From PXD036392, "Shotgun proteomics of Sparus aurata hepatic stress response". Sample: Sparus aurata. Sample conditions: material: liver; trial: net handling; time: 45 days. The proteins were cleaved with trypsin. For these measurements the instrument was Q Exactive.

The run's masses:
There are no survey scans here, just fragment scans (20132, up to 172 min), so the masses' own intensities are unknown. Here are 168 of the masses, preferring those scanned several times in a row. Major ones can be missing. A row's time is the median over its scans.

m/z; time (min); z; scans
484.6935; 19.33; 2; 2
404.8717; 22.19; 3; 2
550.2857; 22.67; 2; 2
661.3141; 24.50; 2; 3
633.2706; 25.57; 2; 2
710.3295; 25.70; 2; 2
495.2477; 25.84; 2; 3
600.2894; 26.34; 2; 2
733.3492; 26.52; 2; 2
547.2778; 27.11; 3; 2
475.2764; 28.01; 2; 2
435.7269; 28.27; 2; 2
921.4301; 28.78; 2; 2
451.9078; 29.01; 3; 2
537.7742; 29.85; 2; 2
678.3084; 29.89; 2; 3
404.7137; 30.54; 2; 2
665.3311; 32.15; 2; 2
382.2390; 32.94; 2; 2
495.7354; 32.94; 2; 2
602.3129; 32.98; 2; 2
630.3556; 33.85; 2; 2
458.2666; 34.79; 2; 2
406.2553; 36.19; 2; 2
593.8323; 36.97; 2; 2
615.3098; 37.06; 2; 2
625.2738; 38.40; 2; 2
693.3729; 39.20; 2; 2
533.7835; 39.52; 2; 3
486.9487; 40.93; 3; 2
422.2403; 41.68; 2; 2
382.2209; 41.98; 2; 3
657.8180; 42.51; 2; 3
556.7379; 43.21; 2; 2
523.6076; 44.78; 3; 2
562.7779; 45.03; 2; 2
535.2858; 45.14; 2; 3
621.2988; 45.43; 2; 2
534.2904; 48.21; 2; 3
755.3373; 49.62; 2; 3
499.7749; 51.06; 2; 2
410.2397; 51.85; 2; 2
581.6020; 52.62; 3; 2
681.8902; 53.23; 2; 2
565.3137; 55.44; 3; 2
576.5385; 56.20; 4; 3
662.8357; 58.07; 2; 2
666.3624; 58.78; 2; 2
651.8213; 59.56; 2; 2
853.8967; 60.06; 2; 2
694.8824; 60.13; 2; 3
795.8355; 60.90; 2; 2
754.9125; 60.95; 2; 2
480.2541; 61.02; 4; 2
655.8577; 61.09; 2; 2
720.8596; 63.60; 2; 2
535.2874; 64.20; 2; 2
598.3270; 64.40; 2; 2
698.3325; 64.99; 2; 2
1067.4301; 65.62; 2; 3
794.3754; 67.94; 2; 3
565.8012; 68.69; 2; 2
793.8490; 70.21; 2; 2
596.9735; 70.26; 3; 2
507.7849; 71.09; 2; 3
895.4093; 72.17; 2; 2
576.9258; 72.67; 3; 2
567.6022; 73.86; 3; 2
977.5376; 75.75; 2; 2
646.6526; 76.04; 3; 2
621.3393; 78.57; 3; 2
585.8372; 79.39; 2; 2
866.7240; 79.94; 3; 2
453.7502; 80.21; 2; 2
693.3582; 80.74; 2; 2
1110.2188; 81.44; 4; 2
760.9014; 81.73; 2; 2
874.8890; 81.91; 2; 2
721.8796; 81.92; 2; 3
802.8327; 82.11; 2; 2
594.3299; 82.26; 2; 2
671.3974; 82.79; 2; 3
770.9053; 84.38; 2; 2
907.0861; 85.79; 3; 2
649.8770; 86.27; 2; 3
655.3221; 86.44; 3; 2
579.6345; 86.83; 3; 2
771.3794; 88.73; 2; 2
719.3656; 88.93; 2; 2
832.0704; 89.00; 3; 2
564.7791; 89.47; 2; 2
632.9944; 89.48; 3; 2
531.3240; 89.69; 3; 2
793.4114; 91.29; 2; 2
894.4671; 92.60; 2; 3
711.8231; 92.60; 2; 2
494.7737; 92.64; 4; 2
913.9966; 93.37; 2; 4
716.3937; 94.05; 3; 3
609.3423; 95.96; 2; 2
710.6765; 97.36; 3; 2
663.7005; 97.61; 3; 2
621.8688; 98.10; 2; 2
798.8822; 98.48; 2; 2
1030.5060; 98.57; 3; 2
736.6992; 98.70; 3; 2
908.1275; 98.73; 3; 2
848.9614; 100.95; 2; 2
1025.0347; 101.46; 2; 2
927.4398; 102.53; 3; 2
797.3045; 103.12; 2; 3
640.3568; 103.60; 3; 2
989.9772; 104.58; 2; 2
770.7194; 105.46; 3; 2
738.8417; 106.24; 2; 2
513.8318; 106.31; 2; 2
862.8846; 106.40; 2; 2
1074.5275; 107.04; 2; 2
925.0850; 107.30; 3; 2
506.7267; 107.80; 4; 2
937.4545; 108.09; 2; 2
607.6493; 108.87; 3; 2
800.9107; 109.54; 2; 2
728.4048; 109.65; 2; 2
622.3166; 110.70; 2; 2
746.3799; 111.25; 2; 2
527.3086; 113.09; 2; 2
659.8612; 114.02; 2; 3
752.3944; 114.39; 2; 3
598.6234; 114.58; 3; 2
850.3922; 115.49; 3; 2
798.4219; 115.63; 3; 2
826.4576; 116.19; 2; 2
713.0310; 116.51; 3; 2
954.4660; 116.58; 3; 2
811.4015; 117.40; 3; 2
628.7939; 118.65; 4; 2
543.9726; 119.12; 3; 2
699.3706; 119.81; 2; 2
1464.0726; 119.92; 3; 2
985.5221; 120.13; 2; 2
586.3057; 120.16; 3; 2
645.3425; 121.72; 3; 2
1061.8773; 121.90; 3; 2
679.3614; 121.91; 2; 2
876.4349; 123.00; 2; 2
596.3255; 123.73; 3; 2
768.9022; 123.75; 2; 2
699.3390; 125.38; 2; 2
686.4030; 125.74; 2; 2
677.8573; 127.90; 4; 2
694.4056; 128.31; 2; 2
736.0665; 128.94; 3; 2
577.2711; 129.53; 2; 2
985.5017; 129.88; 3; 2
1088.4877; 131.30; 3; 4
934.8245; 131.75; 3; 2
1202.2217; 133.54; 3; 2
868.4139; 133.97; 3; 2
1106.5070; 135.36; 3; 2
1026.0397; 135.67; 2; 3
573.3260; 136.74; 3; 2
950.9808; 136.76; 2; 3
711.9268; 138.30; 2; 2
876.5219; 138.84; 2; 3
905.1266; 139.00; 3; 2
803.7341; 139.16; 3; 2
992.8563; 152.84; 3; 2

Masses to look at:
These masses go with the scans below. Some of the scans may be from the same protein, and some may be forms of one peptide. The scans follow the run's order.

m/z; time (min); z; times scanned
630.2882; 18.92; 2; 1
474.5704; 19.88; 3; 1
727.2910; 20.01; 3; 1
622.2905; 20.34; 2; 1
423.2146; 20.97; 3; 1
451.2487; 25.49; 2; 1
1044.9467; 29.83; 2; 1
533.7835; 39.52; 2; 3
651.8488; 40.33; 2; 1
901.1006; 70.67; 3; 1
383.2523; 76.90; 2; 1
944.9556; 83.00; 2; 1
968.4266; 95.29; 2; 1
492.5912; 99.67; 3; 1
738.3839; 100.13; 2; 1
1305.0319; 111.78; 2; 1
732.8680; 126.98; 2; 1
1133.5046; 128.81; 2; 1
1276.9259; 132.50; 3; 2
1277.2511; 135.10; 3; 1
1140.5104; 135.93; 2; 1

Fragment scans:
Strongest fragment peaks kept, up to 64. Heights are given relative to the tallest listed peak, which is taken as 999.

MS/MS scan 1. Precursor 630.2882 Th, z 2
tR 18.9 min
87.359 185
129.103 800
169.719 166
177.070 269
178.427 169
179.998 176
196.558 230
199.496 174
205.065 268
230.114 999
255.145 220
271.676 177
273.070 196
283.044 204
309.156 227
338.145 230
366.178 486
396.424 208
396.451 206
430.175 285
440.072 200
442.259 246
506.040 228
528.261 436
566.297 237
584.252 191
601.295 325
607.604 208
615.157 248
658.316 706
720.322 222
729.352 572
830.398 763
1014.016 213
Peak labels: 177.070 = a2, 205.065 = b2, 230.114 = y2, 366.178 = b5-CH4SO, 430.175 = b5, 528.261 = y12^2+, 584.252 = b7-H2O, 601.295 = y6, 658.316 = y7, 729.352 = y8, 830.398 = y9
First choice: M(ox)GPGATAGGGEKPN - strong

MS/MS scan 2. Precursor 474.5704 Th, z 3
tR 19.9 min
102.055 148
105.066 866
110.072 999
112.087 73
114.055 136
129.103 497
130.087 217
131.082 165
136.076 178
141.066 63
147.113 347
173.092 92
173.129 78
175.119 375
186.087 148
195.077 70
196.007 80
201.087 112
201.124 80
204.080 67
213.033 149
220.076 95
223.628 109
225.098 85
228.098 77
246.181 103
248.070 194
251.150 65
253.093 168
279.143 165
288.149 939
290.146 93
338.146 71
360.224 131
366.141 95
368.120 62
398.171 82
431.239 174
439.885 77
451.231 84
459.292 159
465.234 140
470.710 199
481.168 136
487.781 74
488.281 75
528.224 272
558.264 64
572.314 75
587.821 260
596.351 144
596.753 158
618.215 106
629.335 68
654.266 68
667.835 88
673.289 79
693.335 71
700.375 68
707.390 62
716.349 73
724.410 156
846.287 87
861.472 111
Peak labels: 102.055 = immonium E, 110.072 = immonium H, 129.103 = y1-H2O, 130.087 = y1-NH3, 147.113 = y1, 220.076 = a2, 246.181 = y2, 248.070 = b2, 360.224 = y3, 431.239 = y7^2+, 451.231 = int(AELH), 459.292 = y4, 487.781 = y8^2+, 488.281 = y8^2+ M+1, 587.821 = y10^2+, 596.351 = y5, 667.835 = y11^2+, 707.390 = y6-NH3, 724.410 = y6, 861.472 = y7
First choice: SC(cam)AELHQHVNVK - very strong

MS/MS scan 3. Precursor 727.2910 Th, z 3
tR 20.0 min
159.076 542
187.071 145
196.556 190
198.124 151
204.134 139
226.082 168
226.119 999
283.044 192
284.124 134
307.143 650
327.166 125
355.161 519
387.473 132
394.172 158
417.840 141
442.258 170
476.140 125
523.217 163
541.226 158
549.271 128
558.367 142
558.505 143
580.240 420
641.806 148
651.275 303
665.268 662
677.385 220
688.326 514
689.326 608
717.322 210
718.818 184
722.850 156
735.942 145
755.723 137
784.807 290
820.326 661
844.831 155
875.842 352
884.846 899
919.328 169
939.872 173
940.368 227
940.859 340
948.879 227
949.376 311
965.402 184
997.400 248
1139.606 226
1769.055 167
Peak labels: 159.076 = a2, 187.071 = b2, 198.124 = int(PQ-CO), 226.119 = int(PQ), 284.124 = b3, 307.143 = y2, 355.161 = int(PQE), 394.172 = b4-H2O, 523.217 = y4, 541.226 = b5, 580.240 = y5, 651.275 = y6, 665.268 = y18^3+, 784.807 = y14^2+, 820.326 = y15^2+, 875.842 = y16-H2O^2+, 884.846 = y16^2+, 939.872 = y17-H2O^2+, 940.368 = y17-NH3^2+, 948.879 = y17^2+, 949.376 = y17^2+ M+1, 965.402 = y9, 997.400 = y18^2+
First choice: DAPQEADGC(cam)RDDQAAGSEC(cam)K - very strong

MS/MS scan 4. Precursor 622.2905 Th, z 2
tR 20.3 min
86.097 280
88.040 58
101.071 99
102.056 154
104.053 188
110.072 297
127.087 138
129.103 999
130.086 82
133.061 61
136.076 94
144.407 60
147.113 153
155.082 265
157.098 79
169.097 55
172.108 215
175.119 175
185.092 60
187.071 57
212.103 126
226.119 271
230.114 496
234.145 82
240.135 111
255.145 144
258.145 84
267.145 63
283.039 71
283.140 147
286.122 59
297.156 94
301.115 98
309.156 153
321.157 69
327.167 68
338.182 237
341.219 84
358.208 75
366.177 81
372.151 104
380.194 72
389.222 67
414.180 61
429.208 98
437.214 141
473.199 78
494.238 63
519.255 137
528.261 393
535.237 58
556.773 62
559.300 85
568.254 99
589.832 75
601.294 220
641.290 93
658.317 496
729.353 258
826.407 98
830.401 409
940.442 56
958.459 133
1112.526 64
Relative to scan 1, this peptide measures about 16.00 Da lighter. The peaks in common include scan 1's y2, y6, y7, y8, y9 and y12^2+. Moved by the same mass: scan 1's b5 to 414.180.
Peak labels: 102.056 = immonium E, 104.053 = immonium M, 133.061 = y1, 212.103 = y2-H2O, 226.119 = int(PGA), 230.114 = y2, 283.140 = int(GPGA), 286.122 = b3, 301.115 = int(GGGE), 327.167 = int(PGAT), 358.208 = y3, 414.180 = b5, 519.255 = y12-H2O^2+, 528.261 = y12^2+, 556.773 = y13^2+, 568.254 = b7-H2O, 601.294 = y6, 641.290 = y7-NH3, 658.317 = y7, 729.353 = y8, 830.401 = y9, 940.442 = y11-H2O, 958.459 = y11, 1112.526 = y13
First choice: MGPGATAGGGEKPN - very strong

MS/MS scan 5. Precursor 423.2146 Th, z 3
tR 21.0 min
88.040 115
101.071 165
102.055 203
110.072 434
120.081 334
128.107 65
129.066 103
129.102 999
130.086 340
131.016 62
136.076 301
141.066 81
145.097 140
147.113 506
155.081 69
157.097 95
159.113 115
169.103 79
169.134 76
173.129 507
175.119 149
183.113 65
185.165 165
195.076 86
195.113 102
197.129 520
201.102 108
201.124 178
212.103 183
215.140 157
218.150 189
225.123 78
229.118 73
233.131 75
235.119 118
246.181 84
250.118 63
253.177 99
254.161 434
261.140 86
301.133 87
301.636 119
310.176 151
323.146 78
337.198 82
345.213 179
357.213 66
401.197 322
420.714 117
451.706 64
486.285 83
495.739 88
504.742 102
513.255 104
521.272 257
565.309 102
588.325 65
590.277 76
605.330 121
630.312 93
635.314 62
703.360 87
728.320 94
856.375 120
Peak labels: 102.055 = a1, 110.072 = immonium H, 129.102 = y1-H2O, 130.086 = y1-NH3, 147.113 = y1, 201.124 = y2-NH3, 215.140 = a2, 218.150 = y2, 225.123 = b2-H2O, 323.146 = int(ANH), 420.714 = y7^2+, 504.742 = y9-NH3^2+, 513.255 = y9^2+, 590.277 = y5, 703.360 = y6
First choice: ELANHLNEEAK - very strong

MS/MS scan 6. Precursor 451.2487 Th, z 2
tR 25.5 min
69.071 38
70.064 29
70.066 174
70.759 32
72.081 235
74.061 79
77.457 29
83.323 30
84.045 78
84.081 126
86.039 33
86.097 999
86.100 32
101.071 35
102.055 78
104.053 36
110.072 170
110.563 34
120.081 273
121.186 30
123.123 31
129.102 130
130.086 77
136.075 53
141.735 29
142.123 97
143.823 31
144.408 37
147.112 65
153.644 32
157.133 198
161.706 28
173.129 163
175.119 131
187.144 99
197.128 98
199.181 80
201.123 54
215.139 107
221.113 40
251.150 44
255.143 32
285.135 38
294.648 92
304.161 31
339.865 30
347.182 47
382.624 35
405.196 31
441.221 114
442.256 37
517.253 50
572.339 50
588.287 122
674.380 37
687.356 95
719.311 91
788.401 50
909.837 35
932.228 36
Peak labels: 72.081 = immonium V, 74.061 = immonium T, 84.045 = immonium E-H2O, 86.097 = immonium L/I, 102.055 = immonium E, 110.072 = immonium H, 120.081 = immonium F, 173.129 = int(TV-CO), 175.119 = y1, 187.144 = a2, 197.128 = b2-H2O, 201.123 = int(TV), 215.139 = b2, 285.135 = int(FH), 294.648 = y4^2+, 304.161 = y2, 441.221 = y3, 588.287 = y4, 687.356 = y5, 788.401 = y6
First choice: ITVFHER - very strong

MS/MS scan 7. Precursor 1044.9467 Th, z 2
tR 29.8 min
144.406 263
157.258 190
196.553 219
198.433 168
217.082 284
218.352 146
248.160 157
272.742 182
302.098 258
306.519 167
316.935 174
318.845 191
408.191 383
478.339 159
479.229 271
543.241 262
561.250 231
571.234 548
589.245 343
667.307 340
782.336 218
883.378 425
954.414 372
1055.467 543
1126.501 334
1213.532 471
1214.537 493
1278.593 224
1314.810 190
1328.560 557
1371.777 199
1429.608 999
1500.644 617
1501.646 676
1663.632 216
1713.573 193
Peak labels: 217.082 = b2, 248.160 = y2, 302.098 = int(DEG), 408.191 = y3, 479.229 = y4, 561.250 = a6, 571.234 = b6-H2O, 589.245 = b6, 667.307 = y6, 782.336 = y7, 883.378 = y8, 954.414 = y9, 1055.467 = y10, 1126.501 = y11, 1213.532 = y12, 1214.537 = y12 M+1, 1328.560 = y13, 1429.608 = y14, 1500.644 = y15, 1501.646 = y15 M+1
First choice: TDEGSVATDSATATDSTAC(cam)TK - very strong

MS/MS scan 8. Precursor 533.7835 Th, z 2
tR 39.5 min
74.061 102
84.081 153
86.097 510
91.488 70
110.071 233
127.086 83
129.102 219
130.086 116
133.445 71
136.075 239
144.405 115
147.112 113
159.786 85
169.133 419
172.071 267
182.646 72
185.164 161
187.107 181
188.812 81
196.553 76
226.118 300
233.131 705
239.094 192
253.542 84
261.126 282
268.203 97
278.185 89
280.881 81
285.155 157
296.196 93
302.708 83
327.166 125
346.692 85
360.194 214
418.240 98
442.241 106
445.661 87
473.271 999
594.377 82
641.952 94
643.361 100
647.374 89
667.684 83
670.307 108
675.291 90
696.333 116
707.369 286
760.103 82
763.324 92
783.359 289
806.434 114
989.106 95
Peak labels: 74.061 = immonium T, 84.081 = immonium K-NH3, 86.097 = immonium L/I, 129.102 = y1-H2O, 130.086 = y1-NH3, 136.075 = immonium Y, 147.112 = y1, 233.131 = a2, 261.126 = b2, 296.196 = b3-CH4SO, 327.166 = int(PQT), 360.194 = b3, 473.271 = y4, 707.369 = y6, 806.434 = y7
First choice: M(ox)LVAYPQTK - very strong

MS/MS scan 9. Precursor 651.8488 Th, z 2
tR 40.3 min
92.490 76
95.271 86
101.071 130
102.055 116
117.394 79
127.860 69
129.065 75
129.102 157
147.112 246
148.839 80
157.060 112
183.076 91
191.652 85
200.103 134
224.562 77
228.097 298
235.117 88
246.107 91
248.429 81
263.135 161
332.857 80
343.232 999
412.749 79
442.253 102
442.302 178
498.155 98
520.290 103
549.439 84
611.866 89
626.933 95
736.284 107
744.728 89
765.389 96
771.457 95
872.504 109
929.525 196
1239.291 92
Peak labels: 101.071 = immonium Q, 129.102 = y1-H2O, 147.112 = y1, 157.060 = b2-H2O, 200.103 = int(AQ), 228.097 = b3-H2O, 246.107 = b3, 343.232 = y3, 442.302 = y4, 520.290 = y10-H2O^2+, 771.457 = y7, 872.504 = y8, 929.525 = y9
First choice: SSAQGTTDIVPVK - very strong

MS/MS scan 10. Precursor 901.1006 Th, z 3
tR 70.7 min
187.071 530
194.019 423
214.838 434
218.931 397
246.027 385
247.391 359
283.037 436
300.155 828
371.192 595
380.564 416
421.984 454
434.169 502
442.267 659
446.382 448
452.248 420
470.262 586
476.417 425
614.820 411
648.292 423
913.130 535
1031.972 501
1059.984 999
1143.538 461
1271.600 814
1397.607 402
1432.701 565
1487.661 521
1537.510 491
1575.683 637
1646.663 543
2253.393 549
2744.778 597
Peak labels: 187.071 = b2, 300.155 = b3, 442.267 = a5, 452.248 = b5-H2O, 470.262 = b5, 648.292 = y5, 1059.984 = y20^2+, 1143.538 = y22-NH3^2+, 1271.600 = y11, 1487.661 = y13
First choice: EGIVAIGGTSEISSEGTQHSISEQER - strong

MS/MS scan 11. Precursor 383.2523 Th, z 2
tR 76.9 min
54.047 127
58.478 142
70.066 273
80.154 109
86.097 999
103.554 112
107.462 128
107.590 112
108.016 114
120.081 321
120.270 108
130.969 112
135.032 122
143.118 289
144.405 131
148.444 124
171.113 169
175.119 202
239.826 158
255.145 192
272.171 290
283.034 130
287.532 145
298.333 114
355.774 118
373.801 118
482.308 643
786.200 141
Peak labels: 70.066 = immonium P, 86.097 = immonium L/I, 143.118 = a2, 171.113 = b2, 175.119 = y1, 255.145 = y2-NH3, 272.171 = y2, 482.308 = y4
First choice: GLLPLPR - very strong

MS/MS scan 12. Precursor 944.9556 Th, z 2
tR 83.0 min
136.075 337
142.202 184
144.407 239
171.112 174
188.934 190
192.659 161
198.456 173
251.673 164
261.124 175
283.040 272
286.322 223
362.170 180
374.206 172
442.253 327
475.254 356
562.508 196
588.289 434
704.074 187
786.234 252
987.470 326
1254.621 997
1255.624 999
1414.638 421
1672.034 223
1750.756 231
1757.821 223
Peak labels: 136.075 = immonium Y, 171.112 = a2, 261.124 = int(PY), 362.170 = b3, 374.206 = int(PYL), 475.254 = b4, 588.289 = y5, 987.470 = y9, 1254.621 = y12, 1255.624 = y12 M+1, 1414.638 = y13
First choice: TPYLC(cam)PAVENGVPVC(cam)GR - strong

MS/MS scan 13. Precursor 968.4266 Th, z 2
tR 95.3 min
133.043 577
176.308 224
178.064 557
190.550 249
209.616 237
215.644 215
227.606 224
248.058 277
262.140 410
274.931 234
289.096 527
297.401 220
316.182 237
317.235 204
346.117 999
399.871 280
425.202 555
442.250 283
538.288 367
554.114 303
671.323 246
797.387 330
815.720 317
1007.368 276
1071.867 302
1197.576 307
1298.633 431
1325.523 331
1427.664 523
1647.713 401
Peak labels: 133.043 = a1, 262.140 = y2, 289.096 = b2, 346.117 = b3, 425.202 = y3, 538.288 = y4, 797.387 = y6, 1197.576 = y10, 1298.633 = y11, 1427.664 = y12
First choice: C(cam)QGYETSLAEC(cam)VIYDK - very strong

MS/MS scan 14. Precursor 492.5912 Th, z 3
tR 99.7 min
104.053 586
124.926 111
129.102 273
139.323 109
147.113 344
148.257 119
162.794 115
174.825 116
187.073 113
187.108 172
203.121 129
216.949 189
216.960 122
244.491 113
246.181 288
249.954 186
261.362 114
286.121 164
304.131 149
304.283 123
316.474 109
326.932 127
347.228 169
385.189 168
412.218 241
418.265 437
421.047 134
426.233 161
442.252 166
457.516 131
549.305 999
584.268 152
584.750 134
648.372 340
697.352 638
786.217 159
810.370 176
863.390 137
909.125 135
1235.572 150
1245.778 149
Peak labels: 104.053 = immonium M, 129.102 = y1-H2O, 147.113 = y1, 246.181 = y2, 286.121 = int(MAT-H2O), 304.131 = int(MAT), 347.228 = y3, 412.218 = int(PSAGV), 418.265 = y4, 426.233 = b5, 549.305 = y5, 648.372 = y6, 697.352 = b8
First choice: LPSAGVGDMVMATVK - very strong

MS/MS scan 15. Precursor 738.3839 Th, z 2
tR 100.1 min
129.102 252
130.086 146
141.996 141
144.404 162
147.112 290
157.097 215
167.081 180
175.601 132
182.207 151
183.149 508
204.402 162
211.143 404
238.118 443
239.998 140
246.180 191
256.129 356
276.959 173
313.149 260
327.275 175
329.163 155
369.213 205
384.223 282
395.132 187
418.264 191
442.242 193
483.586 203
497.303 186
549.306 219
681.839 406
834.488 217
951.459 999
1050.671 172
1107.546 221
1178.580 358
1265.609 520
The same neutral mass as scan 14, at another charge and at about the same time. The peaks in common include scan 14's y1, y2, y4 and y5.
Peak labels: 129.102 = y1-H2O, 130.086 = y1-NH3, 147.112 = y1, 157.097 = int(GV), 183.149 = a2, 211.143 = b2, 238.118 = int(PSA-H2O), 246.180 = y2, 256.129 = int(PSA), 313.149 = int(PSAG), 369.213 = b4, 418.264 = y4, 549.306 = y5, 681.839 = y14^2+, 951.459 = y9, 1107.546 = y11, 1178.580 = y12, 1265.609 = y13
First choice: LPSAGVGDMVMATVK - very strong

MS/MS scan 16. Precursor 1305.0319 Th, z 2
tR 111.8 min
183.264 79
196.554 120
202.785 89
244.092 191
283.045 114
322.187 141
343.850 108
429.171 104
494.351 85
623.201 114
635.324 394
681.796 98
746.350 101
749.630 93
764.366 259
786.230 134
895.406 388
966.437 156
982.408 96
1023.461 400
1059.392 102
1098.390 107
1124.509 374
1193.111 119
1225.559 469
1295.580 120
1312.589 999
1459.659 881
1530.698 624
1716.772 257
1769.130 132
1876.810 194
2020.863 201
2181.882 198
Peak labels: 244.092 = b2, 322.187 = y2, 429.171 = b4, 635.324 = y5, 746.350 = y6-H2O, 764.366 = y6, 895.406 = y7, 966.437 = y8, 1023.461 = y9, 1124.509 = y10, 1225.559 = y11, 1312.589 = y12, 1459.659 = y13, 1530.698 = y14, 1716.772 = y15, 1876.810 = y16, 2020.863 = y18
First choice: DQGQC(cam)GSC(cam)WAFSTTGAMEGQQFR - very strong

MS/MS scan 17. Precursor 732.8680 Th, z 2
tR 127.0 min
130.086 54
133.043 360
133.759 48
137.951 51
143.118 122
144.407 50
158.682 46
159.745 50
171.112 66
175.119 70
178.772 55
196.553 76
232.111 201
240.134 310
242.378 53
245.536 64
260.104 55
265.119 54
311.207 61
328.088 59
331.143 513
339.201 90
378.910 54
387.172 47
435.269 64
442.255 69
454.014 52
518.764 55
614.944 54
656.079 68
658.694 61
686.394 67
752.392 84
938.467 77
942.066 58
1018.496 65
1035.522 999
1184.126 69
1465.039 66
Peak labels: 133.043 = immonium C(cam), 143.118 = a2, 171.112 = b2, 175.119 = y1, 232.111 = int(VC(cam)-CO), 260.104 = int(VC(cam)), 331.143 = b3, 435.269 = y3, 752.392 = y6, 938.467 = y7, 1018.496 = y8-NH3, 1035.522 = y8
First choice: AVC(cam)VPWSTELFR - very strong

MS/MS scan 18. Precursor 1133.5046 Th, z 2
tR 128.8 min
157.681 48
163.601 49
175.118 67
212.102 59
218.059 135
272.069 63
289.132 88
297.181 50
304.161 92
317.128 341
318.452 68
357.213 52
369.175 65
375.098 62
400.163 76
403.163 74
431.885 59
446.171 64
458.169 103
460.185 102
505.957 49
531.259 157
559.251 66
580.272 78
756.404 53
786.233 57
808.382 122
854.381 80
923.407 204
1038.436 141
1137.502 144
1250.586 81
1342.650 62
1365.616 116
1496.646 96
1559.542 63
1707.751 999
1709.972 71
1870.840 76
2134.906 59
Peak labels: 175.118 = y1, 212.102 = int(PN), 218.059 = int(C(cam)G), 304.161 = y2, 317.128 = int(C(cam)GV), 403.163 = b3, 446.171 = int(EC(cam)GV), 458.169 = int(PNMD), 460.185 = b4, 531.259 = a5, 559.251 = b5, 580.272 = y4, 808.382 = y6, 854.381 = y14^2+, 923.407 = y7, 1038.436 = y8, 1137.502 = y9, 1250.586 = y10, 1365.616 = y11, 1496.646 = y12, 1707.751 = y14, 2134.906 = y18-H2O
First choice: LEC(cam)GVPNMDIVDDEVFEER - very strong

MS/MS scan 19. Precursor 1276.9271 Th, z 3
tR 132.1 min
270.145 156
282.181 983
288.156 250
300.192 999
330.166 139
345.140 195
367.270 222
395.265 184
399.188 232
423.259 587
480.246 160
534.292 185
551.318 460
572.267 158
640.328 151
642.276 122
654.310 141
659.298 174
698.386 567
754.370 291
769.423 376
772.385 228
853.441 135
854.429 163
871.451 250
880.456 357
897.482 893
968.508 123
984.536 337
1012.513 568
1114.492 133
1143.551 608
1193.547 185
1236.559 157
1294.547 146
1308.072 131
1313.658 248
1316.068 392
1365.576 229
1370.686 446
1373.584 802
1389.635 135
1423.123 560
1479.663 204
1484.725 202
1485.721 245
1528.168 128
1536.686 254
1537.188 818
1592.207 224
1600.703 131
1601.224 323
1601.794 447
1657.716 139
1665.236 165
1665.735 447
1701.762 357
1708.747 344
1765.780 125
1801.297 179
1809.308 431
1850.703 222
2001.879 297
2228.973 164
Peak labels: 270.145 = int(SLS-H2O), 282.181 = b3-H2O, 288.156 = int(SLS), 300.192 = b3, 330.166 = int(LSE), 345.140 = int(SEQ), 395.265 = b4-H2O, 423.259 = y3, 534.292 = y4-NH3, 551.318 = y4, 698.386 = y5, 769.423 = y6, 853.441 = b8-H2O, 854.429 = b8-NH3, 871.451 = b8, 880.456 = y7-NH3, 897.482 = y7, 984.536 = b9, 1012.513 = y8, 1114.492 = y20^2+, 1143.551 = y9, 1313.658 = y11, 1316.068 = y23^2+, 1370.686 = y12, 1373.584 = y24^2+, 1423.123 = y25^2+, 1479.663 = y26^2+, 1484.725 = y13, 1485.721 = y13 M+1, 1528.168 = y27-NH3^2+, 1536.686 = y27^2+, 1537.188 = y27^2+ M+1, 1592.207 = y28-NH3^2+, 1600.703 = y28^2+, 1601.794 = b14, 1665.236 = y29^2+, 1665.735 = y29^2+ M+1, 1701.762 = y15, 1708.747 = y30^2+, 2001.879 = y18
First choice: LVSLSEQNLVDC(cam)SRPEGNEGC(cam)NGGLMDQAFQYIK - very strong

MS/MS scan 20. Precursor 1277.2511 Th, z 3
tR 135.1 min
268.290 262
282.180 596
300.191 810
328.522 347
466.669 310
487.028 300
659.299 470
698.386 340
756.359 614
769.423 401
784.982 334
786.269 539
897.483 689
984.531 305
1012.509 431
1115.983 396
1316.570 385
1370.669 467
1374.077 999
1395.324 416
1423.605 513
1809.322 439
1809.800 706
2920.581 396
Compared with scan 19, this peptide measures about 0.97 Da heavier. Shared peaks include that scan's b3, b9, y5, y6, y7, y8 and y12. Moved by the same mass, divided by the ion's charge: scan 19's y23^2+ to 1316.570, y24^2+ to 1374.077, y25^2+ to 1423.605.
Peak labels: 282.180 = b3-H2O, 300.191 = b3, 698.386 = y5, 769.423 = y6, 897.483 = y7, 984.531 = b9, 1012.509 = y8, 1316.570 = y23^2+, 1370.669 = y12, 1374.077 = y24^2+, 1423.605 = y25^2+
First choice: LVSLSEQNLVDC(cam)SRPEGNEGC(cam)N(deam)GGLMDQAFQYIK - moderate; LVSLSEQNLVDC(cam)SRPEGN(deam)EGC(cam)NGGLMDQAFQYIK - very weak
Too few site-determining ions to place the modification firmly.

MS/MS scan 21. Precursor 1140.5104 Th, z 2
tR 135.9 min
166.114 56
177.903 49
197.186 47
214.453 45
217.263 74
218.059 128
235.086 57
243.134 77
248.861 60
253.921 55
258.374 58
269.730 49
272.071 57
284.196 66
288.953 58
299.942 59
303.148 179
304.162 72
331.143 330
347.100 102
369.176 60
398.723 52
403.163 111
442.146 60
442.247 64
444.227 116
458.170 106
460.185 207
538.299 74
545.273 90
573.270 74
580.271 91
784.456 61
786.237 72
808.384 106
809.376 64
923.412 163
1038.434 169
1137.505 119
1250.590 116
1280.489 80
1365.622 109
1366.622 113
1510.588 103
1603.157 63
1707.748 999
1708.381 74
Peak labels: 218.059 = int(C(cam)G), 243.134 = b2, 304.162 = y2, 331.143 = int(C(cam)GI), 347.100 = int(EC(cam)G), 403.163 = b3, 458.170 = int(PNMD), 460.185 = b4, 545.273 = a5, 573.270 = b5, 580.271 = y4, 808.384 = y6, 923.412 = y7, 1038.434 = y8, 1137.505 = y9, 1250.590 = y10, 1365.622 = y11, 1366.622 = y11 M+1, 1707.748 = y14
First choice: LEC(cam)GIPNMDIVDDEVFEER - very strong

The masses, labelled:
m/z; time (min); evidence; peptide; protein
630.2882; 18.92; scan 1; M(ox)GPGATAGGGEKPN; RAB1A, member RAS oncogene family b (A0A671UK56)
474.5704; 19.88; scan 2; SC(cam)AELHQHVNVK; VPS35
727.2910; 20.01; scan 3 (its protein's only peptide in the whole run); DAPQEADGC(cam)RDDQAAGSEC(cam)K; SLC16A2 (rests on one peptide)
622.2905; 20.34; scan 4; MGPGATAGGGEKPN; RAB1A, member RAS oncogene family b (A0A671UK56)
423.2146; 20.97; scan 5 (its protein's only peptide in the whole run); ELANHLNEEAK; SUPT16H (rests on one peptide)
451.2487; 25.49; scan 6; ITVFHER; GAPDH
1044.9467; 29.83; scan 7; TDEGSVATDSATATDSTAC(cam)TK; CASP6
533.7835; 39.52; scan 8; M(ox)LVAYPQTK; Alpha-1 globin (Q19LH3)
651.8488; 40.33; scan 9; SSAQGTTDIVPVK; trypsin (A0A671UCY9)
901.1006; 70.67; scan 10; EGIVAIGGTSEISSEGTQHSISEQER; Plastin-3 (A0A671WPF7)
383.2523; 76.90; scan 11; GLLPLPR; mao
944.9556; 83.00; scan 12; TPYLC(cam)PAVENGVPVC(cam)GR; trypsin (A0A671UCY9)
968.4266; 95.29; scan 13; C(cam)QGYETSLAEC(cam)VIYDK; trypsin (A0A671UCY9)
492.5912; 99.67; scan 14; LPSAGVGDMVMATVK; RPL23
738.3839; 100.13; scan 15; LPSAGVGDMVMATVK; RPL23
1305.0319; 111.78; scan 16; DQGQC(cam)GSC(cam)WAFSTTGAMEGQQFR; CTSL
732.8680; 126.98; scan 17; AVC(cam)VPWSTELFR; trypsin (A0A671UCY9)
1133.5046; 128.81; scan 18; LEC(cam)GVPNMDIVDDEVFEER; trypsin (A0A671UCY9)
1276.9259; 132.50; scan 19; LVSLSEQNLVDC(cam)SRPEGNEGC(cam)NGGLMDQAFQYIK; CTSL
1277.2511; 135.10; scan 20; LVSLSEQNLVDC(cam)SRPEGNEGC(cam)N(deam)GGLMDQAFQYIK (site uncertain); CTSL
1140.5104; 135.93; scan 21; LEC(cam)GIPNMDIVDDEVFEER; a variant or close relative of trypsin (A0A671UCY9)

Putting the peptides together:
- Scans 9, 12, 13, 17, 18 and 21: 6 peptides of trypsin (LOC115589972, A0A671UCY9) or of its close relatives.
- Scans 16, 19 and 20: 2 peptides of Cathepsin L (CTSL, A0A2R2YUM7). These scans cover residues 132-154 and 159-192 of its 336 residues.